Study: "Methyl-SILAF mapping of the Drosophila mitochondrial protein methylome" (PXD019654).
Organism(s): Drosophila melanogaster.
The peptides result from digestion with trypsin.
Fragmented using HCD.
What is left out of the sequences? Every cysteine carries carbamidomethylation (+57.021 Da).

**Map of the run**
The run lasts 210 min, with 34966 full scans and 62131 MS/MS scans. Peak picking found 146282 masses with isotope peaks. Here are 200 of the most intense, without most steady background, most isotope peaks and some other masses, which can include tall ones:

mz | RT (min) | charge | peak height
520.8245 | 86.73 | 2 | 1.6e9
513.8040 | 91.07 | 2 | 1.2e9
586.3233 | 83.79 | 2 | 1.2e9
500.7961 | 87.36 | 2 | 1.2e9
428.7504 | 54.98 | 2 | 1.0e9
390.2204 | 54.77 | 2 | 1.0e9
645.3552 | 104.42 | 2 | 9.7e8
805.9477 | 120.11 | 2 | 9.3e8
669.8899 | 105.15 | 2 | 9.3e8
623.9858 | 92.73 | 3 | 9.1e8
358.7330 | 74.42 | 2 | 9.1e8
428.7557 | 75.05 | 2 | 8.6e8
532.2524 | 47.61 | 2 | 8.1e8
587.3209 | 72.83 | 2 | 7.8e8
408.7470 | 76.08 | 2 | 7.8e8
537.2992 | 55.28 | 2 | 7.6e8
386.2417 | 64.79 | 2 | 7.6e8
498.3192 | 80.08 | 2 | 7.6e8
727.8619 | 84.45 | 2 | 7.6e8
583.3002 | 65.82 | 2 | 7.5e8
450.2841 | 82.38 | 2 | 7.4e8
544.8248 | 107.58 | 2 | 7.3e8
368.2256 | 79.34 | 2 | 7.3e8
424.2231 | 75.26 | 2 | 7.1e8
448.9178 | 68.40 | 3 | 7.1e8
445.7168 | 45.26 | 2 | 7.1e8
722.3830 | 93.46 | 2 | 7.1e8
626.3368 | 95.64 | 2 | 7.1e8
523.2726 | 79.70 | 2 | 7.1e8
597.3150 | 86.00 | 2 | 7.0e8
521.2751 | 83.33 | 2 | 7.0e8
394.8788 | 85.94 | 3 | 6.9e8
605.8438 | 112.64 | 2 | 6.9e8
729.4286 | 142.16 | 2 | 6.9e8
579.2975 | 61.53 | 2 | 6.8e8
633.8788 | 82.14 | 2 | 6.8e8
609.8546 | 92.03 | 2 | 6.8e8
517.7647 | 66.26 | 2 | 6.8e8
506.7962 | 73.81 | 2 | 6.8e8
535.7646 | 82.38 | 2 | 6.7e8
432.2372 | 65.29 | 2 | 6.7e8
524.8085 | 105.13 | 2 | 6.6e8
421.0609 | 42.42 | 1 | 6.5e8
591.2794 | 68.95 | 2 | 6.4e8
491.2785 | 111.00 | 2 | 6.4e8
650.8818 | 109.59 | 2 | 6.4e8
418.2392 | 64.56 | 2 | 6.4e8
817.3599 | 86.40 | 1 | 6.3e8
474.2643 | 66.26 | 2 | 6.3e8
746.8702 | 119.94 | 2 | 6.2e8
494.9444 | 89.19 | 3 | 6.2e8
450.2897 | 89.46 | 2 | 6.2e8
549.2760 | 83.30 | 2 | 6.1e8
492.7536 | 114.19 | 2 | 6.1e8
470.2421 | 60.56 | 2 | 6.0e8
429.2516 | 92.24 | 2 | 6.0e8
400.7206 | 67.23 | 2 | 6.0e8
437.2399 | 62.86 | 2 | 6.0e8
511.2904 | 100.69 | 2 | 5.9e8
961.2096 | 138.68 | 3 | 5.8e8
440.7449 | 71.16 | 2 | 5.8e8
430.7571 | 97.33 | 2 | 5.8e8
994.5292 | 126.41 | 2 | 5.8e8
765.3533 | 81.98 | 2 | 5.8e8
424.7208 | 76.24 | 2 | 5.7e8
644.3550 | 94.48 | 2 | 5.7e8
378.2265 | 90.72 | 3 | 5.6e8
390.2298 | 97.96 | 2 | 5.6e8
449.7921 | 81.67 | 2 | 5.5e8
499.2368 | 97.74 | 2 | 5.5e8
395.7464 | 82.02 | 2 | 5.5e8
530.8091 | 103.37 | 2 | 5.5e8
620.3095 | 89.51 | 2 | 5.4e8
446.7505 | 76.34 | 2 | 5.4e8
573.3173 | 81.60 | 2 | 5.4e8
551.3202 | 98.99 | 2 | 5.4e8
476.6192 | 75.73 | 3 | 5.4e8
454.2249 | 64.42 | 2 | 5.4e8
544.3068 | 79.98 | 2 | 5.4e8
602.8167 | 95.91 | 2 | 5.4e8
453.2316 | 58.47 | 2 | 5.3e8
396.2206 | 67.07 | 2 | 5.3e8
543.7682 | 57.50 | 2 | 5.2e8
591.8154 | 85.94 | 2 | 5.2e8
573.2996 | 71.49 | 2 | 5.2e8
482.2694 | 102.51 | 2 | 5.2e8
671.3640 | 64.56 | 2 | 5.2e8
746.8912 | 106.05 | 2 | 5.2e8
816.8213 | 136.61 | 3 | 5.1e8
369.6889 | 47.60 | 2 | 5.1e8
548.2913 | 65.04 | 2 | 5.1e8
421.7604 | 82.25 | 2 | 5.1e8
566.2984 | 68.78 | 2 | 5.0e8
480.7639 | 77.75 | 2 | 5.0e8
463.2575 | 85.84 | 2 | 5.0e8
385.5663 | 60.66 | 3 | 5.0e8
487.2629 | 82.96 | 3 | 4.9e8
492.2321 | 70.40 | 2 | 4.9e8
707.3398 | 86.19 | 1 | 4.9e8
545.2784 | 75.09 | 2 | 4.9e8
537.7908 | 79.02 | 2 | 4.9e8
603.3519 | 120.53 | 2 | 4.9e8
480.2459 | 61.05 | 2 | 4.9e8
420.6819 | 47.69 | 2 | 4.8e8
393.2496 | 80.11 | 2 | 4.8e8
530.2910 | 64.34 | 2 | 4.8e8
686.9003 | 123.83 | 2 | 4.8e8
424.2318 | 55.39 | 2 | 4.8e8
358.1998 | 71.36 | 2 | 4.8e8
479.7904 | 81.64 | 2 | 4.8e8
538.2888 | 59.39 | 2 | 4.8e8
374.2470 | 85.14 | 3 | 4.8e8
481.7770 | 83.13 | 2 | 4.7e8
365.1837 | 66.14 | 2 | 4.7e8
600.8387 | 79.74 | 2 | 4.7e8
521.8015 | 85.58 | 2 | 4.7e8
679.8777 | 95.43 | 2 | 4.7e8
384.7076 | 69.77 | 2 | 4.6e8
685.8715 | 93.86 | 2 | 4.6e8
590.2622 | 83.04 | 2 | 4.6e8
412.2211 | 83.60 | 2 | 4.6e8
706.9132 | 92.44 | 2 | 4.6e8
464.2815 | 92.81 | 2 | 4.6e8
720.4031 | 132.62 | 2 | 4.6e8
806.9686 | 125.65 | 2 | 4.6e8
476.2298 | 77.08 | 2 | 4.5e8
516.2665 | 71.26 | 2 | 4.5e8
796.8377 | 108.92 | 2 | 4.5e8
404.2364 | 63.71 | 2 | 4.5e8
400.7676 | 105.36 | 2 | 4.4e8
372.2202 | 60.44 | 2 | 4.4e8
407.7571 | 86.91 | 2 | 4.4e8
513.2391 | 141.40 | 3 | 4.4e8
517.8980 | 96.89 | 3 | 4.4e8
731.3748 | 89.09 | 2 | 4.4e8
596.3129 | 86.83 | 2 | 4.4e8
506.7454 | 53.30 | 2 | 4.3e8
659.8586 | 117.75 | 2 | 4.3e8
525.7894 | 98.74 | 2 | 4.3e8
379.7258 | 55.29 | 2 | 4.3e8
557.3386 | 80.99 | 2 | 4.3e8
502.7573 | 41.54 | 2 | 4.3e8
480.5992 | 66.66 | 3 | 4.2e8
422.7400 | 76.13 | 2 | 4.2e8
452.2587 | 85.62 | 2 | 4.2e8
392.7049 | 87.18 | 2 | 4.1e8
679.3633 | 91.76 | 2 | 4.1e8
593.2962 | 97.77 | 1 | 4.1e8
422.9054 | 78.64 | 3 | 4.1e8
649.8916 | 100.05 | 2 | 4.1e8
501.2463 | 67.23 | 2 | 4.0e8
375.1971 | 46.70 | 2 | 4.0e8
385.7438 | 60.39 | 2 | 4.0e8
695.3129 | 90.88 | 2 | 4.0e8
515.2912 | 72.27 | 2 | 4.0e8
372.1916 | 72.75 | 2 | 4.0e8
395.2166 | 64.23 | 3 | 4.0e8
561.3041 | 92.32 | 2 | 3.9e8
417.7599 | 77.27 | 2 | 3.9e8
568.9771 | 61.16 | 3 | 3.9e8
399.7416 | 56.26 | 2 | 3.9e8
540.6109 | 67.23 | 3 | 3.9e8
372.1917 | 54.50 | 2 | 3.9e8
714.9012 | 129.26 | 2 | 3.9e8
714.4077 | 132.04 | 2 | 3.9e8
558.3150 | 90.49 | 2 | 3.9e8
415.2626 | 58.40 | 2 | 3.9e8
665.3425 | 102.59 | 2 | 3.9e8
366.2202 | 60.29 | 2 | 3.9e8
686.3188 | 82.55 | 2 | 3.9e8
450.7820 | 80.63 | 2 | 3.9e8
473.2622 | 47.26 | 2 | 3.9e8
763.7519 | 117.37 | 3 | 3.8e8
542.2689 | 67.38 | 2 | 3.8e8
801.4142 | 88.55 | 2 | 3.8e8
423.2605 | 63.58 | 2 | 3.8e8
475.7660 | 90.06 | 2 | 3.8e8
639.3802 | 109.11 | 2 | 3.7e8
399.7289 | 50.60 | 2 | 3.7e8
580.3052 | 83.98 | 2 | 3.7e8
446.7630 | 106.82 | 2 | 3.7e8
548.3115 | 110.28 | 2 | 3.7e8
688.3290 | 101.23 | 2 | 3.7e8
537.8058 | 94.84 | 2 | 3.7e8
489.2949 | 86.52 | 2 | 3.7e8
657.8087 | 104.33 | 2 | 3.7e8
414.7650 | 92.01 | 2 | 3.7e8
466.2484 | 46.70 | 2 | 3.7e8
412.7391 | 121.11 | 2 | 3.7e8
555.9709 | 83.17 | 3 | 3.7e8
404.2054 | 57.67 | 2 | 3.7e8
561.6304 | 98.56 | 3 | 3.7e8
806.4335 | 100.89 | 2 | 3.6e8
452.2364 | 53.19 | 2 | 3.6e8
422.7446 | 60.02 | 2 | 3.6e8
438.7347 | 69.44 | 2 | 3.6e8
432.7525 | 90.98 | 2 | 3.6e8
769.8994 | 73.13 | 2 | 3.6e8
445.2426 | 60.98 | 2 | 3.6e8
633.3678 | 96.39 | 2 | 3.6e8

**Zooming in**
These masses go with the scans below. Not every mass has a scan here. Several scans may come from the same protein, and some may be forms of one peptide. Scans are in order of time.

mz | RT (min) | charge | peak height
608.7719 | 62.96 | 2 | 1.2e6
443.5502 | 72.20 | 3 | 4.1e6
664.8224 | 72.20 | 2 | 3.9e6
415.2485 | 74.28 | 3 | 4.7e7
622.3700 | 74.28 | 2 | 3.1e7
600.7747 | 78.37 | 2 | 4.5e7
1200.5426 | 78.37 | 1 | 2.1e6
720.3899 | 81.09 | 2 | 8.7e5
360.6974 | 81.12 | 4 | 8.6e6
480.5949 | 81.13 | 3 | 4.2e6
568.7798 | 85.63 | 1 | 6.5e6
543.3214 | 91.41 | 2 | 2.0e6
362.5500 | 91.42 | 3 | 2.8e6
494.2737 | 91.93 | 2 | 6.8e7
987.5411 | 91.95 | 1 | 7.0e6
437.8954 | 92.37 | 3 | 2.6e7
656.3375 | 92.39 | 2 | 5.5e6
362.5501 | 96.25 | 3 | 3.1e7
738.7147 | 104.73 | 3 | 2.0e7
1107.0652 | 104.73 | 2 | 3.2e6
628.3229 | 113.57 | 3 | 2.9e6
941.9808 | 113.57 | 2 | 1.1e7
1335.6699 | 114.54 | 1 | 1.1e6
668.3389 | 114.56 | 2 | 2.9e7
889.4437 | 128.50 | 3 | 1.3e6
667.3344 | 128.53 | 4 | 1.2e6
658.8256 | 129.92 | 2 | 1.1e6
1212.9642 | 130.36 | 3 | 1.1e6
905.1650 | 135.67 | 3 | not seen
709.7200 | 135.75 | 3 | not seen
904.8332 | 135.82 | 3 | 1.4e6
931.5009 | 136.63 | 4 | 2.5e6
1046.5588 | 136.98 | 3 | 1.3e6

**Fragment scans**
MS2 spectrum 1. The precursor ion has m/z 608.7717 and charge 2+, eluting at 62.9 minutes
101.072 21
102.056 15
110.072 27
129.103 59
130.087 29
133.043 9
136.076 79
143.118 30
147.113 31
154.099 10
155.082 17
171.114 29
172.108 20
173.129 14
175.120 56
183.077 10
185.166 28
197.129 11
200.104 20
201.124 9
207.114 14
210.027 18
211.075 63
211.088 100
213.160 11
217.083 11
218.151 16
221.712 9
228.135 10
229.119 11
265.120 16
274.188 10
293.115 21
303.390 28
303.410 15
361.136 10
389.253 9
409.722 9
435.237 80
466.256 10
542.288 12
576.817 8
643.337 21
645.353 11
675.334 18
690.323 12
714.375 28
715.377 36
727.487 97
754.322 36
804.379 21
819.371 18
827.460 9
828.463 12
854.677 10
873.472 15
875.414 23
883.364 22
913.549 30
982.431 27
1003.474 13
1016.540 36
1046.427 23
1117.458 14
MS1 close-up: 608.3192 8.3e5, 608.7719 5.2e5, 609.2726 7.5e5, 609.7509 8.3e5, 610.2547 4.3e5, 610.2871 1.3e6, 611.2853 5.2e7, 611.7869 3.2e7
Putative IDs:
1) VAYEM[+15.9949]GDPYR (prob. 0.99)
Source protein: alanine transaminase (Alat, Q9VYD9)
Peak identities: 175.12 y(1), 435.24 y(3), 754.32 y(6), 883.36 y(7), 1046.43 y(8), 1117.46 y(9), 171.11 b(2), 690.32 y(6)-CH4SO, 819.37 y(7)-CH4SO, 982.43 y(8)-CH4SO, 143.12 a(2), 102.06 imm. E, 136.08 imm. Y
Further peaks fit a co-eluting peptide: QATSIATHMVR (2+), giving 200.10 b(2), 274.19 y(2), 542.29 y(4), 643.34 y(5), 714.38 y(6), 827.46 y(7)

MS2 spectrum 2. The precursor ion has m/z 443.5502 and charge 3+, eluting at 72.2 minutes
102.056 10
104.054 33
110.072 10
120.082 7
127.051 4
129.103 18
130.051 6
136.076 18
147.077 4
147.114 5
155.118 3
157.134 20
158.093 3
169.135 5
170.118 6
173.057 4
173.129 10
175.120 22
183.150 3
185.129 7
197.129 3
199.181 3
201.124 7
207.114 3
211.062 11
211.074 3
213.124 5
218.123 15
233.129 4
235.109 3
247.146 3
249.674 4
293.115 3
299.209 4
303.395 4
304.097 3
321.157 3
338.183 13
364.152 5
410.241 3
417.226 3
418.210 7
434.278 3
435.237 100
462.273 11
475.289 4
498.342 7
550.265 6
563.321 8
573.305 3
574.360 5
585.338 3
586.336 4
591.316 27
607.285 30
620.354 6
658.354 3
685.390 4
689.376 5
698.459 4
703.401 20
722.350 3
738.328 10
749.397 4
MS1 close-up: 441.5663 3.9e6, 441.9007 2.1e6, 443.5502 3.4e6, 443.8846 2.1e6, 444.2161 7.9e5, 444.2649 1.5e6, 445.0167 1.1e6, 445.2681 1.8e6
Putative IDs:
1) KVAYEMGDPYR (prob. 0.99)
Source protein: alanine transaminase (Alat, Q9VYD9)
Peak identities: 175.12 y(1), 338.18 y(2), 435.24 y(3), 218.12 y(3)^2+, 550.27 y(4), 607.29 y(5), 738.33 y(6), 299.21 b(3), 462.27 b(4), 591.32 b(5), 722.35 b(6), 158.09 y(1)-NH3, 321.16 y(2)-NH3, 417.23 y(3)-H2O, 418.21 y(3)-NH3, 573.31 b(5)-H2O, 434.28 a(4), 563.32 a(5), 173.06 internal GD, 207.11 internal AY-CO, 235.11 internal AY, 293.12 internal YE, 304.10 internal MGD, 364.15 internal AYE, 102.06 imm. E, 104.05 imm. M, 136.08 imm. Y

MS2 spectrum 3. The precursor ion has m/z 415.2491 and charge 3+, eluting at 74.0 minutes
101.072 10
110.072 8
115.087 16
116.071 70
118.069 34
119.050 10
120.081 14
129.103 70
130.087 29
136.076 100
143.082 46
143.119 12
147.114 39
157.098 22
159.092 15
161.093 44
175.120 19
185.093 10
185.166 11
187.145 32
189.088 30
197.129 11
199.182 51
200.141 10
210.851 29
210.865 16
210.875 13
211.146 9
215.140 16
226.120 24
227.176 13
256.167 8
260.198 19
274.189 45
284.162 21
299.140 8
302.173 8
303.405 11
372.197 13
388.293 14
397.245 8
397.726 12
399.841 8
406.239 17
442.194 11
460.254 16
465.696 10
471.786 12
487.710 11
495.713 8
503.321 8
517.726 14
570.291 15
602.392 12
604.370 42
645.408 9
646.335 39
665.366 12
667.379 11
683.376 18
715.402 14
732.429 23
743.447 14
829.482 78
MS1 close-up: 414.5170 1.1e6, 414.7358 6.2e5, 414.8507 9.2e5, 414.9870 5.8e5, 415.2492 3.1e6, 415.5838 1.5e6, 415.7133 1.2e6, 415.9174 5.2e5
Putative IDs:
1) STILPQTDKLK (prob. 0.99)
Source protein: alanine transaminase (Alat, Q9VYD9)
Peak identities: 147.11 y(1), 260.20 y(2), 388.29 y(3), 503.32 y(4), 604.37 y(5), 732.43 y(6), 829.48 y(7), 471.79 y(8)^2+, 189.09 b(2), 302.17 b(3), 129.10 y(1)-H2O, 130.09 y(1)-NH3, 715.40 y(6)-NH3, 406.24 y(7)-H2O^2+, 284.16 b(3)-H2O, 397.25 b(4)-H2O, 161.09 a(2), 442.19 internal PQTD, 570.29 internal PQTDK, 683.38 internal PQTDKL, 101.07 imm. Q

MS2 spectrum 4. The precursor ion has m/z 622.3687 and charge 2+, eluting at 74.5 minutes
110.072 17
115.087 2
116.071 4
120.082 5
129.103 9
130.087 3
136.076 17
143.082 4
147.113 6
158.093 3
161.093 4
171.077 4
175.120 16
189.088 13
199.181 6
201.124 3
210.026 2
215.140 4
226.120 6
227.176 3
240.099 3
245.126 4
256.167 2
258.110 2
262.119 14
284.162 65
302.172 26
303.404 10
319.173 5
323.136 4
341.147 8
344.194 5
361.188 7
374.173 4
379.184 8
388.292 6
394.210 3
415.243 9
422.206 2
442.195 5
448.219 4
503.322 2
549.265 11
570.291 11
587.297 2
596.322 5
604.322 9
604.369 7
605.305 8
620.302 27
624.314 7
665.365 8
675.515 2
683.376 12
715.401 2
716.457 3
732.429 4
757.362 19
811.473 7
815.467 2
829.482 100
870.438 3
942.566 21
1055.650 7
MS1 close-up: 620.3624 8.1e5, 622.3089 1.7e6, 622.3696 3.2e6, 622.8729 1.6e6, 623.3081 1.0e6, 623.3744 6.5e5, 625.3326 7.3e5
The same neutral mass as scan 3, in a different charge state. Recurring here: that scan's b(2), b(3), y(1), y(3), y(4), y(5), y(6) and y(7).
Putative IDs:
1) STILPQTDKLK (prob. 0.99)
Source protein: alanine transaminase (Alat, Q9VYD9)
Peak identities: 147.11 y(1), 388.29 y(3), 503.32 y(4), 604.37 y(5), 732.43 y(6), 829.48 y(7), 415.24 y(7)^2+, 942.57 y(8), 1055.65 y(9), 189.09 b(2), 302.17 b(3), 129.10 y(1)-H2O, 130.09 y(1)-NH3, 715.40 y(6)-NH3, 811.47 y(7)-H2O, 171.08 b(2)-H2O, 284.16 b(3)-H2O, 161.09 a(2), 199.18 internal IL-CO, 215.14 internal TI, 226.12 internal PQ, 227.18 internal IL, 442.20 internal PQTD, 570.29 internal PQTDK, 683.38 internal PQTDKL

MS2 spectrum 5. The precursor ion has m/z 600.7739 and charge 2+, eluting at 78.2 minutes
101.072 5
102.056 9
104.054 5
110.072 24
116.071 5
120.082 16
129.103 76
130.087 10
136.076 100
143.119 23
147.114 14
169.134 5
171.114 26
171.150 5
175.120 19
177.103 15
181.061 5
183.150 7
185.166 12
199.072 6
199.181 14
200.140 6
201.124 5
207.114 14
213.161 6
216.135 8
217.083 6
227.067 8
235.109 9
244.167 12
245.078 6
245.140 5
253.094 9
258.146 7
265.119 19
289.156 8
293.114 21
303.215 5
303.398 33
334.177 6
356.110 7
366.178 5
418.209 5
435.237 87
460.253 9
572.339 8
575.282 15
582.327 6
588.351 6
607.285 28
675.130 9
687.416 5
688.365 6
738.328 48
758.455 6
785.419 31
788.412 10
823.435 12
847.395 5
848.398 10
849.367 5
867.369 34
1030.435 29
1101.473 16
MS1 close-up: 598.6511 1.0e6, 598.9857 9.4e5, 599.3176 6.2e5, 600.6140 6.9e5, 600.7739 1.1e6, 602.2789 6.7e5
Against scan 1, this peptide measures about 16.00 Da lighter. Recurring here: that scan's b(2), y(1) and y(3). Shifted by that mass: scan 1's y(6) to 738.33, y(7) to 867.37, y(8) to 1030.44, y(9) to 1101.47.
Putative IDs:
1) VAYEMGDPYR (prob. 0.99)
Source protein: alanine transaminase (Alat, Q9VYD9)
Peak identities: 175.12 y(1), 435.24 y(3), 607.29 y(5), 738.33 y(6), 867.37 y(7), 1030.44 y(8), 1101.47 y(9), 171.11 b(2), 334.18 b(3), 418.21 y(3)-NH3, 849.37 y(7)-H2O, 143.12 a(2), 207.11 internal AY-CO, 235.11 internal AY, 265.12 internal YE-CO, 293.11 internal YE, 102.06 imm. E, 104.05 imm. M, 136.08 imm. Y

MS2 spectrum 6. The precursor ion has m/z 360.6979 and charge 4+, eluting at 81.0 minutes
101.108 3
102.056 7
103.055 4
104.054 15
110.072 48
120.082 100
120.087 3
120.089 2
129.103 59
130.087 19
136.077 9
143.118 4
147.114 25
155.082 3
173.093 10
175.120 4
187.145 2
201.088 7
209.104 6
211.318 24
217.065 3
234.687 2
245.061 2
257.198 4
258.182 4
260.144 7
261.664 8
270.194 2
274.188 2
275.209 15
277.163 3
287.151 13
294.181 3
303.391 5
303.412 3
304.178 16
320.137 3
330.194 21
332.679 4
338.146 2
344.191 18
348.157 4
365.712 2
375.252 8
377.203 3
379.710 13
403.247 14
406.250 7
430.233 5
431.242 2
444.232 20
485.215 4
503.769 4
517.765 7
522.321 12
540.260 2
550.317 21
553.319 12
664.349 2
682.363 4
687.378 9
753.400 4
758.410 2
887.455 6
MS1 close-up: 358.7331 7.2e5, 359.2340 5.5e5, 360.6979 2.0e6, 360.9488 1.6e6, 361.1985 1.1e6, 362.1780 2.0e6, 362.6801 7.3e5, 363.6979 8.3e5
Putative IDs:
1) FRVFHAEFMKK (prob. 0.99)
Source protein: alanine transaminase (Alat, Q9VYD9)
Peak identities: 147.11 y(1), 275.21 y(2), 406.25 y(3), 553.32 y(4), 277.16 y(4)^2+, 682.36 y(5), 753.40 y(6), 377.20 y(6)^2+, 304.18 b(2), 403.25 b(3), 550.32 b(4), 687.38 b(5), 344.19 b(5)^2+, 758.41 b(6), 379.71 b(6)^2+, 887.46 b(7), 444.23 b(7)^2+, 517.77 b(8)^2+, 129.10 y(1)-H2O, 130.09 y(1)-NH3, 257.20 y(2)-H2O, 258.18 y(2)-NH3, 664.35 y(5)-H2O, 332.68 y(5)-H2O^2+, 287.15 b(2)-NH3, 375.25 a(3), 522.32 a(4), 173.09 internal AE-CO, 201.09 internal AE, 209.10 internal HA, 260.14 internal MK, 320.14 internal HAE-H2O, 338.15 internal HAE, 348.16 internal AEF, 485.22 internal FHAE, 101.11 imm. K, 102.06 imm. E, 104.05 imm. M, 110.07 imm. H, 120.08 imm. F

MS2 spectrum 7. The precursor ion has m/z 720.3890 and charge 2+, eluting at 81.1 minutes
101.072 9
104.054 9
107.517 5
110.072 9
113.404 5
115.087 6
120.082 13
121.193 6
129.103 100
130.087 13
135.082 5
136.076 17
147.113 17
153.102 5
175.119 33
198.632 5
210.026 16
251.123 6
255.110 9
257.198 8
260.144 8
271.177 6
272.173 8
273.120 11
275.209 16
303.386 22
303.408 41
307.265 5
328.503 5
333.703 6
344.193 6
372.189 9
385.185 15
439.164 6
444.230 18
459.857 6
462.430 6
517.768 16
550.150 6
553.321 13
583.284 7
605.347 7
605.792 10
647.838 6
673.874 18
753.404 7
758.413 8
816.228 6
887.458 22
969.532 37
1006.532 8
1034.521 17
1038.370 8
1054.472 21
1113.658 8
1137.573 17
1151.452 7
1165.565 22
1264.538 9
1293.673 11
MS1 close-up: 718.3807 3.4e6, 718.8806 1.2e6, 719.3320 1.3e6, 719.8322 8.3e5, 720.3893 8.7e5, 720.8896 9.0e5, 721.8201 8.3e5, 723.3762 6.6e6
Same neutral mass as scan 6, in a different charge state and at about the same time. Shared peaks include that scan's b(6), b(7), b(7)^2+, b(8)^2+, y(1), y(2), y(4) and y(6).
Putative IDs:
1) FRVFHAEFMKK (prob. 0.99)
Source protein: alanine transaminase (Alat, Q9VYD9)
Peak identities: 147.11 y(1), 275.21 y(2), 553.32 y(4), 753.40 y(6), 344.19 b(5)^2+, 758.41 b(6), 887.46 b(7), 444.23 b(7)^2+, 1034.52 b(8), 517.77 b(8)^2+, 1165.57 b(9), 583.28 b(9)^2+, 1293.67 b(10), 129.10 y(1)-H2O, 130.09 y(1)-NH3, 257.20 y(2)-H2O, 1006.53 a(8), 1137.57 a(9), 104.05 imm. M, 110.07 imm. H, 120.08 imm. F

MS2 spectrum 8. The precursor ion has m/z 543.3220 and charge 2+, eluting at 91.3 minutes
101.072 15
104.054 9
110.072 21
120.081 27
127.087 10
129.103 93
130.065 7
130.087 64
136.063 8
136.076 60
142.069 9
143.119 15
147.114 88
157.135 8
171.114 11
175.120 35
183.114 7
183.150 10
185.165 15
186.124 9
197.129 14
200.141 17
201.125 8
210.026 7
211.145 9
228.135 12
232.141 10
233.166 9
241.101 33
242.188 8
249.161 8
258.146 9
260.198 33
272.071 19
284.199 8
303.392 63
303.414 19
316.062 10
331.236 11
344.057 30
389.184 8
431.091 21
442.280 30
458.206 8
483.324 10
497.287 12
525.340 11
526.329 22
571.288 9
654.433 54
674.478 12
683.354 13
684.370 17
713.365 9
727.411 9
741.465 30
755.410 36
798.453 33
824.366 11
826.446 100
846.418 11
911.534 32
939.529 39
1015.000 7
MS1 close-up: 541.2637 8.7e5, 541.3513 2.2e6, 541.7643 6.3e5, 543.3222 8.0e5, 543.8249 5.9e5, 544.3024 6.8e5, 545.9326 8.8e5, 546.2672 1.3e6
Putative IDs:
1) ERDGILAALK (prob. 0.98)
Source protein: alanine transaminase (Alat, Q9VYD9)
Peak identities: 147.11 y(1), 260.20 y(2), 331.24 y(3), 458.21 b(4), 571.29 b(5), 684.37 b(6), 755.41 b(7), 826.45 b(8), 939.53 b(9), 129.10 y(1)-H2O, 130.09 y(1)-NH3, 242.19 y(2)-H2O, 727.41 a(7), 798.45 a(8), 911.53 a(9), 284.20 internal GIL

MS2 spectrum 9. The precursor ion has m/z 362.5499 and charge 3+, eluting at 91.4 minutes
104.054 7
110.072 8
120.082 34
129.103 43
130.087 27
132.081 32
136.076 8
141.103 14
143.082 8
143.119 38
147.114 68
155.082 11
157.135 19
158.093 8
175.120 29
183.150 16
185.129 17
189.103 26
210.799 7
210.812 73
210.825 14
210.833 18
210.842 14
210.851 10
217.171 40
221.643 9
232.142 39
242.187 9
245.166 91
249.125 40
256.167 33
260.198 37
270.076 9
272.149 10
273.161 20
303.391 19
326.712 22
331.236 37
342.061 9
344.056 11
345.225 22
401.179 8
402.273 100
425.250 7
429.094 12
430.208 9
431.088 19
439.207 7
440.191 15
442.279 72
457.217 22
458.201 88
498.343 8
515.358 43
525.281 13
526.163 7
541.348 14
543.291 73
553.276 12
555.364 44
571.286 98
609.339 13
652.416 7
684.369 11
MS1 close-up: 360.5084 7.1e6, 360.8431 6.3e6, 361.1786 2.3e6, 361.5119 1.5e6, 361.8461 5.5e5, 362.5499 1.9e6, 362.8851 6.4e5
Same neutral mass as scan 8, at another charge and at about the same time. The peaks in common include that scan's b(4), b(5), b(6), y(1), y(2) and y(3).
Putative IDs:
1) ERDGILAALK (prob. 0.99)
Source protein: alanine transaminase (Alat, Q9VYD9)
Peak identities: 147.11 y(1), 260.20 y(2), 331.24 y(3), 402.27 y(4), 515.36 y(5), 401.18 b(3), 458.20 b(4), 571.29 b(5), 684.37 b(6), 129.10 y(1)-H2O, 130.09 y(1)-NH3, 242.19 y(2)-H2O, 440.19 b(4)-H2O, 553.28 b(5)-H2O, 430.21 a(4), 543.29 a(5), 256.17 internal LAA

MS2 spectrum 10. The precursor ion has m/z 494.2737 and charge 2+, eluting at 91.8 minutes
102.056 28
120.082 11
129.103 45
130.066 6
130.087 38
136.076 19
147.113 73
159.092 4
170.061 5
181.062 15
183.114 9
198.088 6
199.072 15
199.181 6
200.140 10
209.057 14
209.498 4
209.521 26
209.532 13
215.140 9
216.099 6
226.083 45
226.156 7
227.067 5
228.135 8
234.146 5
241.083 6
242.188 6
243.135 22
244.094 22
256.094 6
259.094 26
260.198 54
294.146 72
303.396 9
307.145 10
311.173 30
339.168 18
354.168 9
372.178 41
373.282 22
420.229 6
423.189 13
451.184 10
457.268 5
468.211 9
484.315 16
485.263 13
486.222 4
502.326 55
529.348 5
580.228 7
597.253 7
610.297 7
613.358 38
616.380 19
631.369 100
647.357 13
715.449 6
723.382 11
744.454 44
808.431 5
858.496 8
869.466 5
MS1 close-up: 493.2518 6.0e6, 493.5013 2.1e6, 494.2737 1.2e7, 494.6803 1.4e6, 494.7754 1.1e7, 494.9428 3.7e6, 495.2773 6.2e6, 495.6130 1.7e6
Putative IDs:
1) ENIEEIIK (prob. 0.99)
Source protein: alanine transaminase (Alat, Q9VYD9)
Peak identities: 147.11 y(1), 260.20 y(2), 373.28 y(3), 502.33 y(4), 631.37 y(5), 744.45 y(6), 858.50 y(7), 244.09 b(2), 486.22 b(4), 129.10 y(1)-H2O, 130.09 y(1)-NH3, 242.19 y(2)-H2O, 484.32 y(4)-H2O, 613.36 y(5)-H2O, 226.08 b(2)-H2O, 227.07 b(2)-NH3, 339.17 b(3)-H2O, 468.21 b(4)-H2O, 597.25 b(5)-H2O, 102.06 a(1), 216.10 a(2), 485.26 precursor-H2O^2+, 200.14 internal NI-CO, 215.14 internal IE-CO, 228.14 internal NI, 241.08 internal EE-H2O, 243.14 internal IE, 259.09 internal EE, 354.17 internal IEE-H2O, 372.18 internal IEE
Further peaks fit a co-eluting peptide: IGTHSNLIVQLCK (3+), giving 307.15 y(2), 420.23 y(3), 610.30 b(6), 647.36 y(5), 723.38 b(7)

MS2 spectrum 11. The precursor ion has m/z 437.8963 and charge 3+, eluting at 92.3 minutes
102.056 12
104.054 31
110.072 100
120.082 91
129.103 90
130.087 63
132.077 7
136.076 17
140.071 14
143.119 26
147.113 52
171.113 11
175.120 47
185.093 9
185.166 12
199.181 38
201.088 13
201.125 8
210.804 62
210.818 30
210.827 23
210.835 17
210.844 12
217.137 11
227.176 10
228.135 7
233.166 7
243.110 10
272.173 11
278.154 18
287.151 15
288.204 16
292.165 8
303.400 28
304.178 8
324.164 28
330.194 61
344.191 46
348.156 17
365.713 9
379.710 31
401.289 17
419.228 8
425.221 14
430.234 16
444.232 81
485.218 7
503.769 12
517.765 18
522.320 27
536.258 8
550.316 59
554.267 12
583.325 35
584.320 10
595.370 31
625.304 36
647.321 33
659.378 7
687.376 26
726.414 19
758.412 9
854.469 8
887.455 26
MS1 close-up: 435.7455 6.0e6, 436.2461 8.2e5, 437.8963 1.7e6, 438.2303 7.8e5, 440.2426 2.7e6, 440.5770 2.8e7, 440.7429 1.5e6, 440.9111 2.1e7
Relative to scan 6, the neutral mass is about 128.10 Da lighter. The peaks in common include scan 6's b(5), b(5)^2+, b(6), b(6)^2+, b(7), b(7)^2+, b(8)^2+ and y(1). Moved by the same mass: that scan's y(3) to 278.15 (y(2) here), y(4) to 425.22 (y(3) here), y(5) to 554.27 (y(4) here), y(6) to 625.30 (y(5) here).
Putative IDs:
1) FRVFHAEFMK (prob. 0.99)
Source protein: alanine transaminase (Alat, Q9VYD9)
Peak identities: 147.11 y(1), 278.15 y(2), 425.22 y(3), 554.27 y(4), 625.30 y(5), 304.18 b(2), 550.32 b(4), 687.38 b(5), 344.19 b(5)^2+, 758.41 b(6), 379.71 b(6)^2+, 887.46 b(7), 444.23 b(7)^2+, 517.77 b(8)^2+, 129.10 y(1)-H2O, 130.09 y(1)-NH3, 536.26 y(4)-H2O, 287.15 b(2)-NH3, 522.32 a(4), 659.38 a(5), 201.09 internal AE, 348.16 internal AEF, 485.22 internal FHAE, 102.06 imm. E, 104.05 imm. M, 110.07 imm. H, 120.08 imm. F

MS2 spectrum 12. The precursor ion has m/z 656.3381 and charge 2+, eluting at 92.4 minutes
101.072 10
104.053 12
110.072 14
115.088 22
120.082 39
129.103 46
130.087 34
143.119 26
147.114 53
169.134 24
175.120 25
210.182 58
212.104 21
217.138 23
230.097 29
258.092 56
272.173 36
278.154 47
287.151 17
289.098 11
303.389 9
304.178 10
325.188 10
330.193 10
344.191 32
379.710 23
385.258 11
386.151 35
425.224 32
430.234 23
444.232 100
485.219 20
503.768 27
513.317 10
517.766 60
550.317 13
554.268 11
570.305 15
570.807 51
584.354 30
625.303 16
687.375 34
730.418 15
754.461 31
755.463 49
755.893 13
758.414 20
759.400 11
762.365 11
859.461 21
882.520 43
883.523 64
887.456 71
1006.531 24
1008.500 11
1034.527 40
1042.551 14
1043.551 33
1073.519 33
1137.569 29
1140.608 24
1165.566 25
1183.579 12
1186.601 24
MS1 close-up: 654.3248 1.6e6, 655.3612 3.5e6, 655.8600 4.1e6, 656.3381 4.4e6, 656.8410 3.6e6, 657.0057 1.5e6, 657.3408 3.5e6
The same neutral mass as scan 11, at another charge and at about the same time. Shared peaks include scan 11's b(7), b(7)^2+, b(8)^2+, y(1), y(2), y(3), y(4) and y(5).
Putative IDs:
1) FRVFHAEFMK (prob. 0.99)
Source protein: alanine transaminase (Alat, Q9VYD9)
Peak identities: 147.11 y(1), 278.15 y(2), 425.22 y(3), 554.27 y(4), 625.30 y(5), 762.37 y(6), 1008.50 y(8), 304.18 b(2), 550.32 b(4), 687.38 b(5), 344.19 b(5)^2+, 758.41 b(6), 379.71 b(6)^2+, 887.46 b(7), 444.23 b(7)^2+, 1034.53 b(8), 517.77 b(8)^2+, 1165.57 b(9), 129.10 y(1)-H2O, 130.09 y(1)-NH3, 287.15 b(2)-NH3, 730.42 a(6), 859.46 a(7), 1006.53 a(8), 1137.57 a(9), 485.22 internal FHAE, 104.05 imm. M, 110.07 imm. H, 120.08 imm. F

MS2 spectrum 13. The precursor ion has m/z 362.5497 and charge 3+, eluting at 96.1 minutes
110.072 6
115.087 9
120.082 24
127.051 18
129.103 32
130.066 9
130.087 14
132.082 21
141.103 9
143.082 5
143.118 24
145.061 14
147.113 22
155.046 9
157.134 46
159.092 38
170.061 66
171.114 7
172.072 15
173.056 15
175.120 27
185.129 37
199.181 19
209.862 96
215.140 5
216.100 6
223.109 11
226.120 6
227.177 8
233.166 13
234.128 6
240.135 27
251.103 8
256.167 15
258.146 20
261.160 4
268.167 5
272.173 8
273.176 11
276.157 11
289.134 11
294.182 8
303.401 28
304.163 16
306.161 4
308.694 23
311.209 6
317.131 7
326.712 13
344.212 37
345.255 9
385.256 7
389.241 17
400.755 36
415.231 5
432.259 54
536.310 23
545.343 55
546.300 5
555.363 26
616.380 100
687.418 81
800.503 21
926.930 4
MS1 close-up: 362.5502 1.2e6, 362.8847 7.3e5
Putative IDs:
1) DGILAALKER (prob. 0.99)
Source protein: alanine transaminase (Alat, Q9VYD9)
Peak identities: 175.12 y(1), 304.16 y(2), 432.26 y(3), 545.34 y(4), 273.18 y(4)^2+, 616.38 y(5), 308.69 y(5)^2+, 687.42 y(6), 344.21 y(6)^2+, 800.50 y(7), 400.76 y(7)^2+, 173.06 b(2), 415.23 y(3)-NH3, 155.05 b(2)-H2O, 145.06 a(2), 258.15 a(3), 256.17 internal LAA

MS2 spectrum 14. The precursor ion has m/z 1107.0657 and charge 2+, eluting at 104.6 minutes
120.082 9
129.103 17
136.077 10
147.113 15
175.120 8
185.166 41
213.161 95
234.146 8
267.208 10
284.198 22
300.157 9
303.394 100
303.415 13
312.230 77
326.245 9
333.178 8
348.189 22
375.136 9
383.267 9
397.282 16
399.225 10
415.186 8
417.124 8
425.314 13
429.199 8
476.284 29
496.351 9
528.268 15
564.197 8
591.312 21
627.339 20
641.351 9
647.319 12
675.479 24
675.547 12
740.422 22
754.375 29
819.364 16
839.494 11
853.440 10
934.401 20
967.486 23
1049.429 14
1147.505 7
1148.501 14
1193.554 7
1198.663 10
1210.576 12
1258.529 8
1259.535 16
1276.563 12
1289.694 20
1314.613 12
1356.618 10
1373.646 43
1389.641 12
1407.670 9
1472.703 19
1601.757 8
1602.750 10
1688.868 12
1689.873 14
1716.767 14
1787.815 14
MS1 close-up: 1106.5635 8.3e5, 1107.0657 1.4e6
Putative IDs:
1) VLVLADEVYQDNVYDKNSK selected as M+1 (prob. 0.99)
Source protein: alanine transaminase (Alat, Q9VYD9)
Peak identities: 147.11 y(1), 234.15 y(2), 348.19 y(3), 476.28 y(4), 591.31 y(5), 754.38 y(6), 853.44 y(7), 967.49 y(8), 1210.58 y(10), 1373.65 y(11), 1472.70 y(12), 1601.76 y(13), 1716.77 y(14), 1787.82 y(15), 213.16 b(2), 312.23 b(3), 425.31 b(4), 496.35 b(5), 740.42 b(7), 839.49 b(8), 129.10 y(1)-H2O, 1193.55 y(10)-NH3, 1356.62 y(11)-NH3, 185.17 a(2), 284.20 internal VLA, 300.16 internal LAD, 326.25 internal LVL, 397.28 internal LVLA, 399.23 internal VLAD, 415.19 internal ADEV, 429.20 internal LADE, 136.08 imm. Y, 1602.75 y(13) isotope

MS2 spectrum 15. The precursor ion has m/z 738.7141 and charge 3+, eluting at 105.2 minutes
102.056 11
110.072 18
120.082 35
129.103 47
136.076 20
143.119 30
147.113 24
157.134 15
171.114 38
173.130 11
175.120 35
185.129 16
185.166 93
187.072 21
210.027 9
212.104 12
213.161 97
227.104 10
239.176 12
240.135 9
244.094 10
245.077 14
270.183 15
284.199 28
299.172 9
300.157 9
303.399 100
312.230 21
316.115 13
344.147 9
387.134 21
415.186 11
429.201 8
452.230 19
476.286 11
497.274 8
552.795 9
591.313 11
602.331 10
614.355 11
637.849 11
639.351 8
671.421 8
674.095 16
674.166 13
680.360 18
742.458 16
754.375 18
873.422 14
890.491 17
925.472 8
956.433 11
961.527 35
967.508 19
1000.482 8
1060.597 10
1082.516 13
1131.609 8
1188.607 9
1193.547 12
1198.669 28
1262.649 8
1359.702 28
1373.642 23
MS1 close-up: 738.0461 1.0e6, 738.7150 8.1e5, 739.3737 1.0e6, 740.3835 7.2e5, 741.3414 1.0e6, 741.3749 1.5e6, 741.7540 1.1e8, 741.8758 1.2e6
Putative IDs:
1) VLVLADEVYQDNVYDKNSK selected as M+2 (prob. 0.99)
Source protein: alanine transaminase (Alat, Q9VYD9)
Peak identities: 147.11 y(1), 476.29 y(4), 591.31 y(5), 754.38 y(6), 1082.52 y(9), 1373.64 y(11), 1000.48 y(17)^2+, 213.16 b(2), 312.23 b(3), 129.10 y(1)-H2O, 1193.55 y(10)-NH3, 185.17 a(2), 284.20 internal VLA, 300.16 internal LAD, 316.12 internal ADE, 344.15 internal DEV, 415.19 internal ADEV, 429.20 internal LADE, 102.06 imm. E, 136.08 imm. Y

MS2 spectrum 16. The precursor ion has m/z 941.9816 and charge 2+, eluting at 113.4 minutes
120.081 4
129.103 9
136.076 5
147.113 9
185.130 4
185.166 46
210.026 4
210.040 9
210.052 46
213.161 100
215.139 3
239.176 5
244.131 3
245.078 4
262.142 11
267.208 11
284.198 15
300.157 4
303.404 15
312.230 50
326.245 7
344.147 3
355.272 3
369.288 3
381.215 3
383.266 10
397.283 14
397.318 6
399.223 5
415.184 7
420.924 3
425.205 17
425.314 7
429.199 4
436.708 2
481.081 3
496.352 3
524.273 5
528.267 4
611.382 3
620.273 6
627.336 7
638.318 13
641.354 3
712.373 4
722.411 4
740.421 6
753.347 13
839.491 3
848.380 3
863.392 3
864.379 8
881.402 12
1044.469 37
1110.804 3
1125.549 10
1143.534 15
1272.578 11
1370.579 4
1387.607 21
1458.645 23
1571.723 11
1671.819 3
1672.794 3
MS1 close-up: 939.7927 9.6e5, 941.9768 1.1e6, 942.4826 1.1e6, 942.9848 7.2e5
Putative IDs:
1) VLVLADEVYQDNVYDK (prob. 0.99)
Source protein: alanine transaminase (Alat, Q9VYD9)
Peak identities: 147.11 y(1), 262.14 y(2), 425.21 y(3), 524.27 y(4), 638.32 y(5), 753.35 y(6), 881.40 y(7), 1044.47 y(8), 1143.53 y(9), 1272.58 y(10), 1387.61 y(11), 1458.65 y(12), 1571.72 y(13), 213.16 b(2), 312.23 b(3), 425.31 b(4), 496.35 b(5), 611.38 b(6), 740.42 b(7), 839.49 b(8), 129.10 y(1)-H2O, 244.13 y(2)-H2O, 863.39 y(7)-H2O, 864.38 y(7)-NH3, 1370.58 y(11)-NH3, 722.41 b(7)-H2O, 185.17 a(2), 397.32 a(4), 185.13 internal LA, 245.08 internal DE, 284.20 internal VLA, 300.16 internal LAD, 326.25 internal LVL, 344.15 internal DEV, 397.28 internal LVLA, 399.22 internal VLAD, 415.18 internal ADEV, 429.20 internal LADE, 136.08 imm. Y

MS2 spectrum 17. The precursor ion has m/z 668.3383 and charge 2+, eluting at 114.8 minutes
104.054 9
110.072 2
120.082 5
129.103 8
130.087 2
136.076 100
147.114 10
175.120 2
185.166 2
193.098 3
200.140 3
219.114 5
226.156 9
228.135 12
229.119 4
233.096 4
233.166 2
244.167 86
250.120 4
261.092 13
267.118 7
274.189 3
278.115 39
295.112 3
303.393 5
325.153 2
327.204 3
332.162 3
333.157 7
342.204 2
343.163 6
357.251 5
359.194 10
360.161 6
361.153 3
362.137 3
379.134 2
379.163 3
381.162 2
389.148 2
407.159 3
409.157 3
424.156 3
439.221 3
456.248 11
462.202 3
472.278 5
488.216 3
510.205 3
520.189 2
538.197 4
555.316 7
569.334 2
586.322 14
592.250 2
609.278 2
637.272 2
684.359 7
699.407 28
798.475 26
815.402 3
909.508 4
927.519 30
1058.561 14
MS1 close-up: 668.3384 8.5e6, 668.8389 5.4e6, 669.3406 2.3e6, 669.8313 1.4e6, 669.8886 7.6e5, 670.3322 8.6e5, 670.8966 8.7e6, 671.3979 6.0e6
Putative IDs:
1) GGYMEVLNLDPK (prob. 0.99)
Source protein: alanine transaminase (Alat, Q9VYD9)
Peak identities: 147.11 y(1), 244.17 y(2), 359.19 y(3), 472.28 y(4), 586.32 y(5), 699.41 y(6), 798.48 y(7), 927.52 y(8), 1058.56 y(9), 278.12 b(3), 409.16 b(4), 538.20 b(5), 637.27 b(6), 129.10 y(1)-H2O, 130.09 y(1)-NH3, 226.16 y(2)-H2O, 909.51 y(8)-H2O, 520.19 b(5)-H2O, 250.12 a(3), 381.16 a(4), 510.21 a(5), 609.28 a(6), 200.14 internal LN-CO, 228.14 internal LN, 229.12 internal EV, 233.10 internal ME-CO, 261.09 internal ME, 267.12 internal YM-CO, 295.11 internal YM, 327.20 internal VLN, 342.20 internal EVL, 343.16 internal NLD, 360.16 internal MEV, 424.16 internal YME, 456.25 internal EVLN, 104.05 imm. M, 136.08 imm. Y

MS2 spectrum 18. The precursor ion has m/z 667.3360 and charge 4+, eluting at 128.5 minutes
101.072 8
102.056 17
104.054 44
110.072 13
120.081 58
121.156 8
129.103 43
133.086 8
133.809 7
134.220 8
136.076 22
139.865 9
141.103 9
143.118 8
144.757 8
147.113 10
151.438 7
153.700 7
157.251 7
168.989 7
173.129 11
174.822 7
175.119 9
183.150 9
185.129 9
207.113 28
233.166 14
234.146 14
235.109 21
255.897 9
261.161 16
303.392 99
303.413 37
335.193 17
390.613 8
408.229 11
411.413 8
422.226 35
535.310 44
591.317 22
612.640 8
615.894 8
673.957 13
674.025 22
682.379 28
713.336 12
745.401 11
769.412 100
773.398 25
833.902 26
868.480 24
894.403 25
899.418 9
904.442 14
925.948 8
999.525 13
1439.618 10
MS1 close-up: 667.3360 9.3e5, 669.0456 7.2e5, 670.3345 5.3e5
Putative IDs:
1) KVAYEMGDPYRNLEMVSFLSTSK selected as M+1 (prob. 0.99)
Source protein: alanine transaminase (Alat, Q9VYD9)
Peak identities: 147.11 y(1), 234.15 y(2), 335.19 y(3), 422.23 y(4), 535.31 y(5), 682.38 y(6), 769.41 y(7), 868.48 y(8), 999.53 y(9), 591.32 b(5), 894.40 b(8), 833.90 b(14)^2+, 899.42 b(15)^2+, 129.10 y(1)-H2O, 141.10 b(3)-H2O^2+, 207.11 internal AY-CO, 233.17 internal FL-CO, 235.11 internal AY, 261.16 internal FL, 773.40 internal PYRNLE, 102.06 imm. E, 104.05 imm. M, 120.08 imm. F, 136.08 imm. Y

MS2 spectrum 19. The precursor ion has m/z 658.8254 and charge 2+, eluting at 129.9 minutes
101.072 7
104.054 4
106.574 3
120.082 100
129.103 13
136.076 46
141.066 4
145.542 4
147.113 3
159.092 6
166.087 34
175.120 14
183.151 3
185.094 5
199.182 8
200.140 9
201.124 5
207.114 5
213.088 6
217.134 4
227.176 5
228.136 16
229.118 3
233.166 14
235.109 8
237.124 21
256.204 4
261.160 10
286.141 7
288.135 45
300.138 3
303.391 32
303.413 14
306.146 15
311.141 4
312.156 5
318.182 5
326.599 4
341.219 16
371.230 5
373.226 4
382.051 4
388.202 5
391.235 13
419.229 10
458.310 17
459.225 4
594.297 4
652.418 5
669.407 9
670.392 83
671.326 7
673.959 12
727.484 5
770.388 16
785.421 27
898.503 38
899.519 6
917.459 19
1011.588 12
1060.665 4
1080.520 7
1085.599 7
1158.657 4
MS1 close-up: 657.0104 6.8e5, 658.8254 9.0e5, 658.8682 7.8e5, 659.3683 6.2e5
Putative IDs:
1) AKGMAPDVFYAF (prob. 0.99)
Source protein: alanine transaminase (Alat, Q9VYD9)
Peak identities: 166.09 y(1), 237.12 y(2), 200.14 b(2), 388.20 b(4), 671.33 b(7), 770.39 b(8), 917.46 b(9), 1080.52 b(10), 300.14 internal MAP, 312.16 internal PDV, 459.23 internal PDVF, 104.05 imm. M, 120.08 imm. F, 136.08 imm. Y

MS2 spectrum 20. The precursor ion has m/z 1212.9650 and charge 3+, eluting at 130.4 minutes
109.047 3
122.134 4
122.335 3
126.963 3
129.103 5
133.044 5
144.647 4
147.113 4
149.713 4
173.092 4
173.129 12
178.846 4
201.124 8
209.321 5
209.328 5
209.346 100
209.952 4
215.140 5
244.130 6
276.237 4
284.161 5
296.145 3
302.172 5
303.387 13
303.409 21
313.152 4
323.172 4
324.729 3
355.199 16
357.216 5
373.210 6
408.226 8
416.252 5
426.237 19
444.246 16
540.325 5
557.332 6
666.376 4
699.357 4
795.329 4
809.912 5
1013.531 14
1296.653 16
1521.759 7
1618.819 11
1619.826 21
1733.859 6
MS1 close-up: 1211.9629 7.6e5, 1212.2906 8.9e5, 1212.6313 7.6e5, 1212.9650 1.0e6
Putative IDs:
1) SITAALCSTTAGQVAVSALVNPPQPGEPSYDLYKK selected as M+3 (prob. 0.75)
2) SITAALCSTTAGQVAVSALVN[+0.9840]PPQPGEPSYDLYKK selected as M+2 (prob. 0.15)
Source protein: alanine transaminase (Alat, Q9VYD9)
Peak identities, assuming the first: 147.11 y(1), 1013.53 y(8), 1296.65 y(11), 1521.76 y(13), 809.91 y(14)^2+, 201.12 b(2), 302.17 b(3), 373.21 b(4), 444.25 b(5), 557.33 b(6), 1618.82 b(17), 129.10 y(1)-H2O, 284.16 b(3)-H2O, 355.20 b(4)-H2O, 426.24 b(5)-H2O, 699.36 b(7)-H2O, 173.13 a(2), 416.25 a(5), 244.13 internal TAA, 323.17 internal PPQ, 357.22 internal ITAA, 408.23 internal VNPP, 133.04 imm. C(cam), 1619.83 b(17) isotope

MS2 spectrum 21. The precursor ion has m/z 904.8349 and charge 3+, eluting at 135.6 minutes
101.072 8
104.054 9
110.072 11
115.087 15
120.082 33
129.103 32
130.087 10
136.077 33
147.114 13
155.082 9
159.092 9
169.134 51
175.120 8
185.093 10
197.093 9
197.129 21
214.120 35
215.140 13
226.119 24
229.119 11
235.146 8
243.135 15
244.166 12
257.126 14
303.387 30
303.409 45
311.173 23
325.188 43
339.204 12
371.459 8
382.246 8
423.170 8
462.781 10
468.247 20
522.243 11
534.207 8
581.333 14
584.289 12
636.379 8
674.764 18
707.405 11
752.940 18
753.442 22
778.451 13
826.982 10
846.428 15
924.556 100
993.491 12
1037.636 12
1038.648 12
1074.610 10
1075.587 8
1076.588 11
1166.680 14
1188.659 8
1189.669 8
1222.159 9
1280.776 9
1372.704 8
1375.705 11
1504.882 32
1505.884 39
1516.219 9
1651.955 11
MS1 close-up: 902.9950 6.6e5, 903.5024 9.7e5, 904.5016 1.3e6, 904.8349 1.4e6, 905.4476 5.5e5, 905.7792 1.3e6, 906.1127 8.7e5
Putative IDs:
1) VNPVQGAMYVFPQIEIPPKAIEAAK selected as M+2 (prob. 0.90)
Source protein: alanine transaminase (Alat, Q9VYD9)
Peak identities: 147.11 y(1), 924.56 y(9), 462.78 y(9)^2+, 1037.64 y(10), 1166.68 y(11), 1504.88 y(14), 752.94 y(14)^2+, 1651.96 y(15), 214.12 b(2), 311.17 b(3), 129.10 y(1)-H2O, 130.09 y(1)-NH3, 197.09 b(2)-NH3, 257.13 internal QGA, 325.19 internal PVQ, 339.20 internal PQI, 423.17 internal GAMY, 468.25 internal PQIE, 581.33 internal PQIEI, 584.29 internal PVQGAM, 636.38 internal PPKAIE, 101.07 imm. Q, 104.05 imm. M, 120.08 imm. F, 136.08 imm. Y, 753.44 y(14)^2+ isotope, 1038.65 y(10) isotope, 1505.88 y(14) isotope

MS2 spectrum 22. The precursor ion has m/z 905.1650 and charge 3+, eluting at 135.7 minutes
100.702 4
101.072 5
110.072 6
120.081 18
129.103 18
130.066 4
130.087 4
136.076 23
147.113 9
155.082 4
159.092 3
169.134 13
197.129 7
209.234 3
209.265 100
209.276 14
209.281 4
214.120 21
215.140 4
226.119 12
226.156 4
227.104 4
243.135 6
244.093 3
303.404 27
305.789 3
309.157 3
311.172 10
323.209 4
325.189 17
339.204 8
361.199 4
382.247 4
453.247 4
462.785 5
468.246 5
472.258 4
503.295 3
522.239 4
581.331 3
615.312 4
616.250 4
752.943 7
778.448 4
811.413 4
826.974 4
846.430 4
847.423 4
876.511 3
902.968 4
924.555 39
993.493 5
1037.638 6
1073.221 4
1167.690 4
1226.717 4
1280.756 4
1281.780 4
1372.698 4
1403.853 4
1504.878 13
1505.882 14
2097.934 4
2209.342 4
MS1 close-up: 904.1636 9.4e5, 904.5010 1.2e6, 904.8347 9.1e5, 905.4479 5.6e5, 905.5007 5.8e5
Putative IDs:
1) VNPVQGAMYVFPQIEIPPKAIEAAK selected as M+3 (prob. 0.85)
Source protein: alanine transaminase (Alat, Q9VYD9)
Peak identities: 147.11 y(1), 924.56 y(9), 462.79 y(9)^2+, 1037.64 y(10), 1504.88 y(14), 752.94 y(14)^2+, 214.12 b(2), 311.17 b(3), 129.10 y(1)-H2O, 130.09 y(1)-NH3, 323.21 internal PPK, 325.19 internal PVQ, 339.20 internal PQI, 453.25 internal PVQGA, 468.25 internal PQIE, 472.26 internal VFPQ, 581.33 internal PQIEI, 101.07 imm. Q, 120.08 imm. F, 136.08 imm. Y, 1505.88 y(14) isotope

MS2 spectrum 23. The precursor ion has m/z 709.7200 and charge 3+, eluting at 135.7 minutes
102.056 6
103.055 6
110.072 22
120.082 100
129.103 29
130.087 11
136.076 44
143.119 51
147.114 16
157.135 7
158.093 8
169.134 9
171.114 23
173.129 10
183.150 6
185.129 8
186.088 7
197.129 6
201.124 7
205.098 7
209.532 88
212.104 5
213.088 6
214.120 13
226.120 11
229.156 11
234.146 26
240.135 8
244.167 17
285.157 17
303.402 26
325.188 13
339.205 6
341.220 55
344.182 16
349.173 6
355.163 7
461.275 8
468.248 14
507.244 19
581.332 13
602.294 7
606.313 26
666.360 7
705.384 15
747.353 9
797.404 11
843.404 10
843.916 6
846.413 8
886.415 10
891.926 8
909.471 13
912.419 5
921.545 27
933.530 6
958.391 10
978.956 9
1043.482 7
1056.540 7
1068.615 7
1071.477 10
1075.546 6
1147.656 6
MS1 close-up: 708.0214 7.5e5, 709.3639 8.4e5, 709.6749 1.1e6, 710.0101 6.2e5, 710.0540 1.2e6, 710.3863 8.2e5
Putative IDs:
1) VNPVQGAMYVFPQIEIPPK (prob. 0.90)
Source protein: alanine transaminase (Alat, Q9VYD9)
Peak identities: 147.11 y(1), 244.17 y(2), 341.22 y(3), 171.11 y(3)^2+, 921.55 y(8), 461.28 y(8)^2+, 1068.62 y(9), 214.12 b(2), 666.36 b(7), 797.40 b(8), 129.10 y(1)-H2O, 130.09 y(1)-NH3, 285.16 internal VQG, 325.19 internal PVQ, 339.21 internal PQI, 468.25 internal PQIE, 581.33 internal PQIEI, 102.06 imm. E, 120.08 imm. F, 136.08 imm. Y

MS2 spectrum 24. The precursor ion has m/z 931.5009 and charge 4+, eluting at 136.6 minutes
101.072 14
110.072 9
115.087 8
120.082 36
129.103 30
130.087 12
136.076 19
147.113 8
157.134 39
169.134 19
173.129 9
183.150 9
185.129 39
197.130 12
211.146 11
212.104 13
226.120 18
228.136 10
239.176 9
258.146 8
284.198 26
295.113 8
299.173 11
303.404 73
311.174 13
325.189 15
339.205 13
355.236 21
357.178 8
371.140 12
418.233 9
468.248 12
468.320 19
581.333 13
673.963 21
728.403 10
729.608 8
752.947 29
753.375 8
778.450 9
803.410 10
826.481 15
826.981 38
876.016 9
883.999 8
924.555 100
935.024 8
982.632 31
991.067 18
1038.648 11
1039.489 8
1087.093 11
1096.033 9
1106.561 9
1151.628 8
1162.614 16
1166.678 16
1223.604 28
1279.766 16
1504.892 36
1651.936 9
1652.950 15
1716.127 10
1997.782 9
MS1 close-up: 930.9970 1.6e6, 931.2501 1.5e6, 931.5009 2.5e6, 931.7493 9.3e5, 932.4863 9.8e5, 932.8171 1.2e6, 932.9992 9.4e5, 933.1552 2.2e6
Putative IDs:
1) ALNSFEGYKVNPVQGAMYVFPQIEIPPKAIEAAK selected as M+3 (prob. 0.80)
2) ALNSFEGYKVNPVQ[+0.9840]GAMYVFPQIEIPPKAIEAAK selected as M+2 (prob. 0.05)
Source protein: alanine transaminase (Alat, Q9VYD9)
Peak identities, assuming the first: 147.11 y(1), 418.23 y(4), 924.56 y(9), 1166.68 y(11), 1279.77 y(12), 1504.89 y(14), 752.95 y(14)^2+, 1651.94 y(15), 826.48 y(15)^2+, 876.02 y(16)^2+, 1087.09 y(20)^2+, 185.13 b(2), 299.17 b(3), 1223.60 b(11), 129.10 y(1)-H2O, 130.09 y(1)-NH3, 157.13 a(2), 311.17 internal VNP, 325.19 internal PVQ, 339.21 internal PQI, 468.25 internal PQIE, 581.33 internal PQIEI, 101.07 imm. Q, 120.08 imm. F, 136.08 imm. Y, 826.98 y(15)^2+ isotope, 1652.95 y(15) isotope

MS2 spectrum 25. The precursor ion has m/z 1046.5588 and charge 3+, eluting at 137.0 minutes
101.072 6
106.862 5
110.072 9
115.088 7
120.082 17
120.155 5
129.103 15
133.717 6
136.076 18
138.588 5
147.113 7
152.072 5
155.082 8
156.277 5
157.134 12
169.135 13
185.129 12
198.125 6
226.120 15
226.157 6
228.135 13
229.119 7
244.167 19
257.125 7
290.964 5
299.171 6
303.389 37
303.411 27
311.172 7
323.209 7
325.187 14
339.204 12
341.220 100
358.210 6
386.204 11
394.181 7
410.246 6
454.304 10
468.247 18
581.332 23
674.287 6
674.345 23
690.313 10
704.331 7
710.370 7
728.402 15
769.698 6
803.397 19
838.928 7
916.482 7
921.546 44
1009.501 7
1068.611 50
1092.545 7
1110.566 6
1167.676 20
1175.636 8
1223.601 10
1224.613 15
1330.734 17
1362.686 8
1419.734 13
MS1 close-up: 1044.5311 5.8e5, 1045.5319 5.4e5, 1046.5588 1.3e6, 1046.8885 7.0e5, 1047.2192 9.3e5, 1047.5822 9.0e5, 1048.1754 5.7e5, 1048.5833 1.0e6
Putative IDs:
1) ALNSFEGYKVNPVQGAMYVFPQIEIPPK selected as M+1 (prob. 0.75)
2) ALNSFEGYKVNPVQ[+0.9840]GAMYVFPQIEIPPK (prob. 0.15)
Source protein: alanine transaminase (Alat, Q9VYD9)
Peak identities, assuming the first: 147.11 y(1), 244.17 y(2), 341.22 y(3), 454.30 y(4), 921.55 y(8), 1068.61 y(9), 1167.68 y(10), 1330.73 y(11), 185.13 b(2), 299.17 b(3), 386.20 b(4), 1223.60 b(11), 1419.73 b(13), 710.37 b(13)^2+, 129.10 y(1)-H2O, 226.16 y(2)-H2O, 323.21 y(3)-H2O, 1092.55 b(10)-NH3, 157.13 a(2), 358.21 a(4), 198.13 internal PQ-CO, 226.12 internal PQ, 228.14 internal LN, 257.13 internal QGA, 311.17 internal VNP, 325.19 internal PVQ, 339.20 internal PQI, 394.18 internal MYV, 468.25 internal PQIE, 581.33 internal PQIEI, 101.07 imm. Q, 120.08 imm. F, 136.08 imm. Y, 1224.61 b(11) isotope

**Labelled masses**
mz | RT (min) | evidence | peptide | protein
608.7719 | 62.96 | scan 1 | VAYEM[+15.9949]GDPYR | Alat
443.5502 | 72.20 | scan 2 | KVAYEMGDPYR | Alat
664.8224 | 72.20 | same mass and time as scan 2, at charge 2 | KVAYEMGDPYR | Alat
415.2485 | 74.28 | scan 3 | STILPQTDKLK | Alat
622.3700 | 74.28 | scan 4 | STILPQTDKLK | Alat
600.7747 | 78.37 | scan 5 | VAYEMGDPYR | Alat
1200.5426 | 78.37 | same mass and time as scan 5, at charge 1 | VAYEMGDPYR | Alat
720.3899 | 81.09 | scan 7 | FRVFHAEFMKK | Alat
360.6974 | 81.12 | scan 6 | FRVFHAEFMKK | Alat
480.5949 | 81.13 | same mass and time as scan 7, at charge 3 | FRVFHAEFMKK | Alat
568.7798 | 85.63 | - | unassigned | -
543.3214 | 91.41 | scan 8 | ERDGILAALK | Alat
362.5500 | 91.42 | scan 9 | ERDGILAALK | Alat
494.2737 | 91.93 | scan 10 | ENIEEIIK | Alat
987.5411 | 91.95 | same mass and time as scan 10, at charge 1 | ENIEEIIK | Alat
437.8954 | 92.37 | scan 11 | FRVFHAEFMK | Alat
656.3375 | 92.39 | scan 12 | FRVFHAEFMK | Alat
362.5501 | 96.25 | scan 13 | DGILAALKER | Alat
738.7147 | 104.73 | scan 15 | VLVLADEVYQDNVYDKNSK selected as M+2 | Alat
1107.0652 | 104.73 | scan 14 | VLVLADEVYQDNVYDKNSK selected as M+1 | Alat
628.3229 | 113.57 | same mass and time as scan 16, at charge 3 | VLVLADEVYQDNVYDK | Alat
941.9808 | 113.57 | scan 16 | VLVLADEVYQDNVYDK | Alat
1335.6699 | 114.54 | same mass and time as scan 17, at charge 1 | GGYMEVLNLDPK | Alat
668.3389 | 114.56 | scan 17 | GGYMEVLNLDPK | Alat
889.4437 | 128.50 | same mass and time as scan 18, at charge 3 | KVAYEMGDPYRNLEMVSFLSTSK selected as M+1 | Alat
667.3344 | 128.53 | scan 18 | KVAYEMGDPYRNLEMVSFLSTSK selected as M+1 | Alat
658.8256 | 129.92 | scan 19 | AKGMAPDVFYAF | Alat
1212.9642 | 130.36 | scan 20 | SITAALCSTTAGQVAVSALVNPPQPGEPSYDLYKK selected as M+3 (uncertain) | Alat
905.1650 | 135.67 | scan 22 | VNPVQGAMYVFPQIEIPPKAIEAAK selected as M+3 | Alat
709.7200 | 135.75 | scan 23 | VNPVQGAMYVFPQIEIPPK | Alat
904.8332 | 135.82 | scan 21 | VNPVQGAMYVFPQIEIPPKAIEAAK selected as M+2 | Alat
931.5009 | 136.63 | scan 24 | ALNSFEGYKVNPVQGAMYVFPQIEIPPKAIEAAK selected as M+3 (uncertain) | Alat
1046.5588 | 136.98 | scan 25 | ALNSFEGYKVNPVQGAMYVFPQIEIPPK selected as M+1 (uncertain) | Alat

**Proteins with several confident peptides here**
- Scans 1, 2, 3, 4, 5, 6, 7, 8, 9, 10, 11, 12, 13, 14, 15, 16, 17, 18, 19, 20, 21, 22, 23, 24 and 25: 18 peptides of alanine transaminase (Alat, Q9VYD9). These scans cover residues 333-340, 347-365, 371-393, 403-414, 422-468, 475-520, 547-557 and 563-573 of its 575 residues.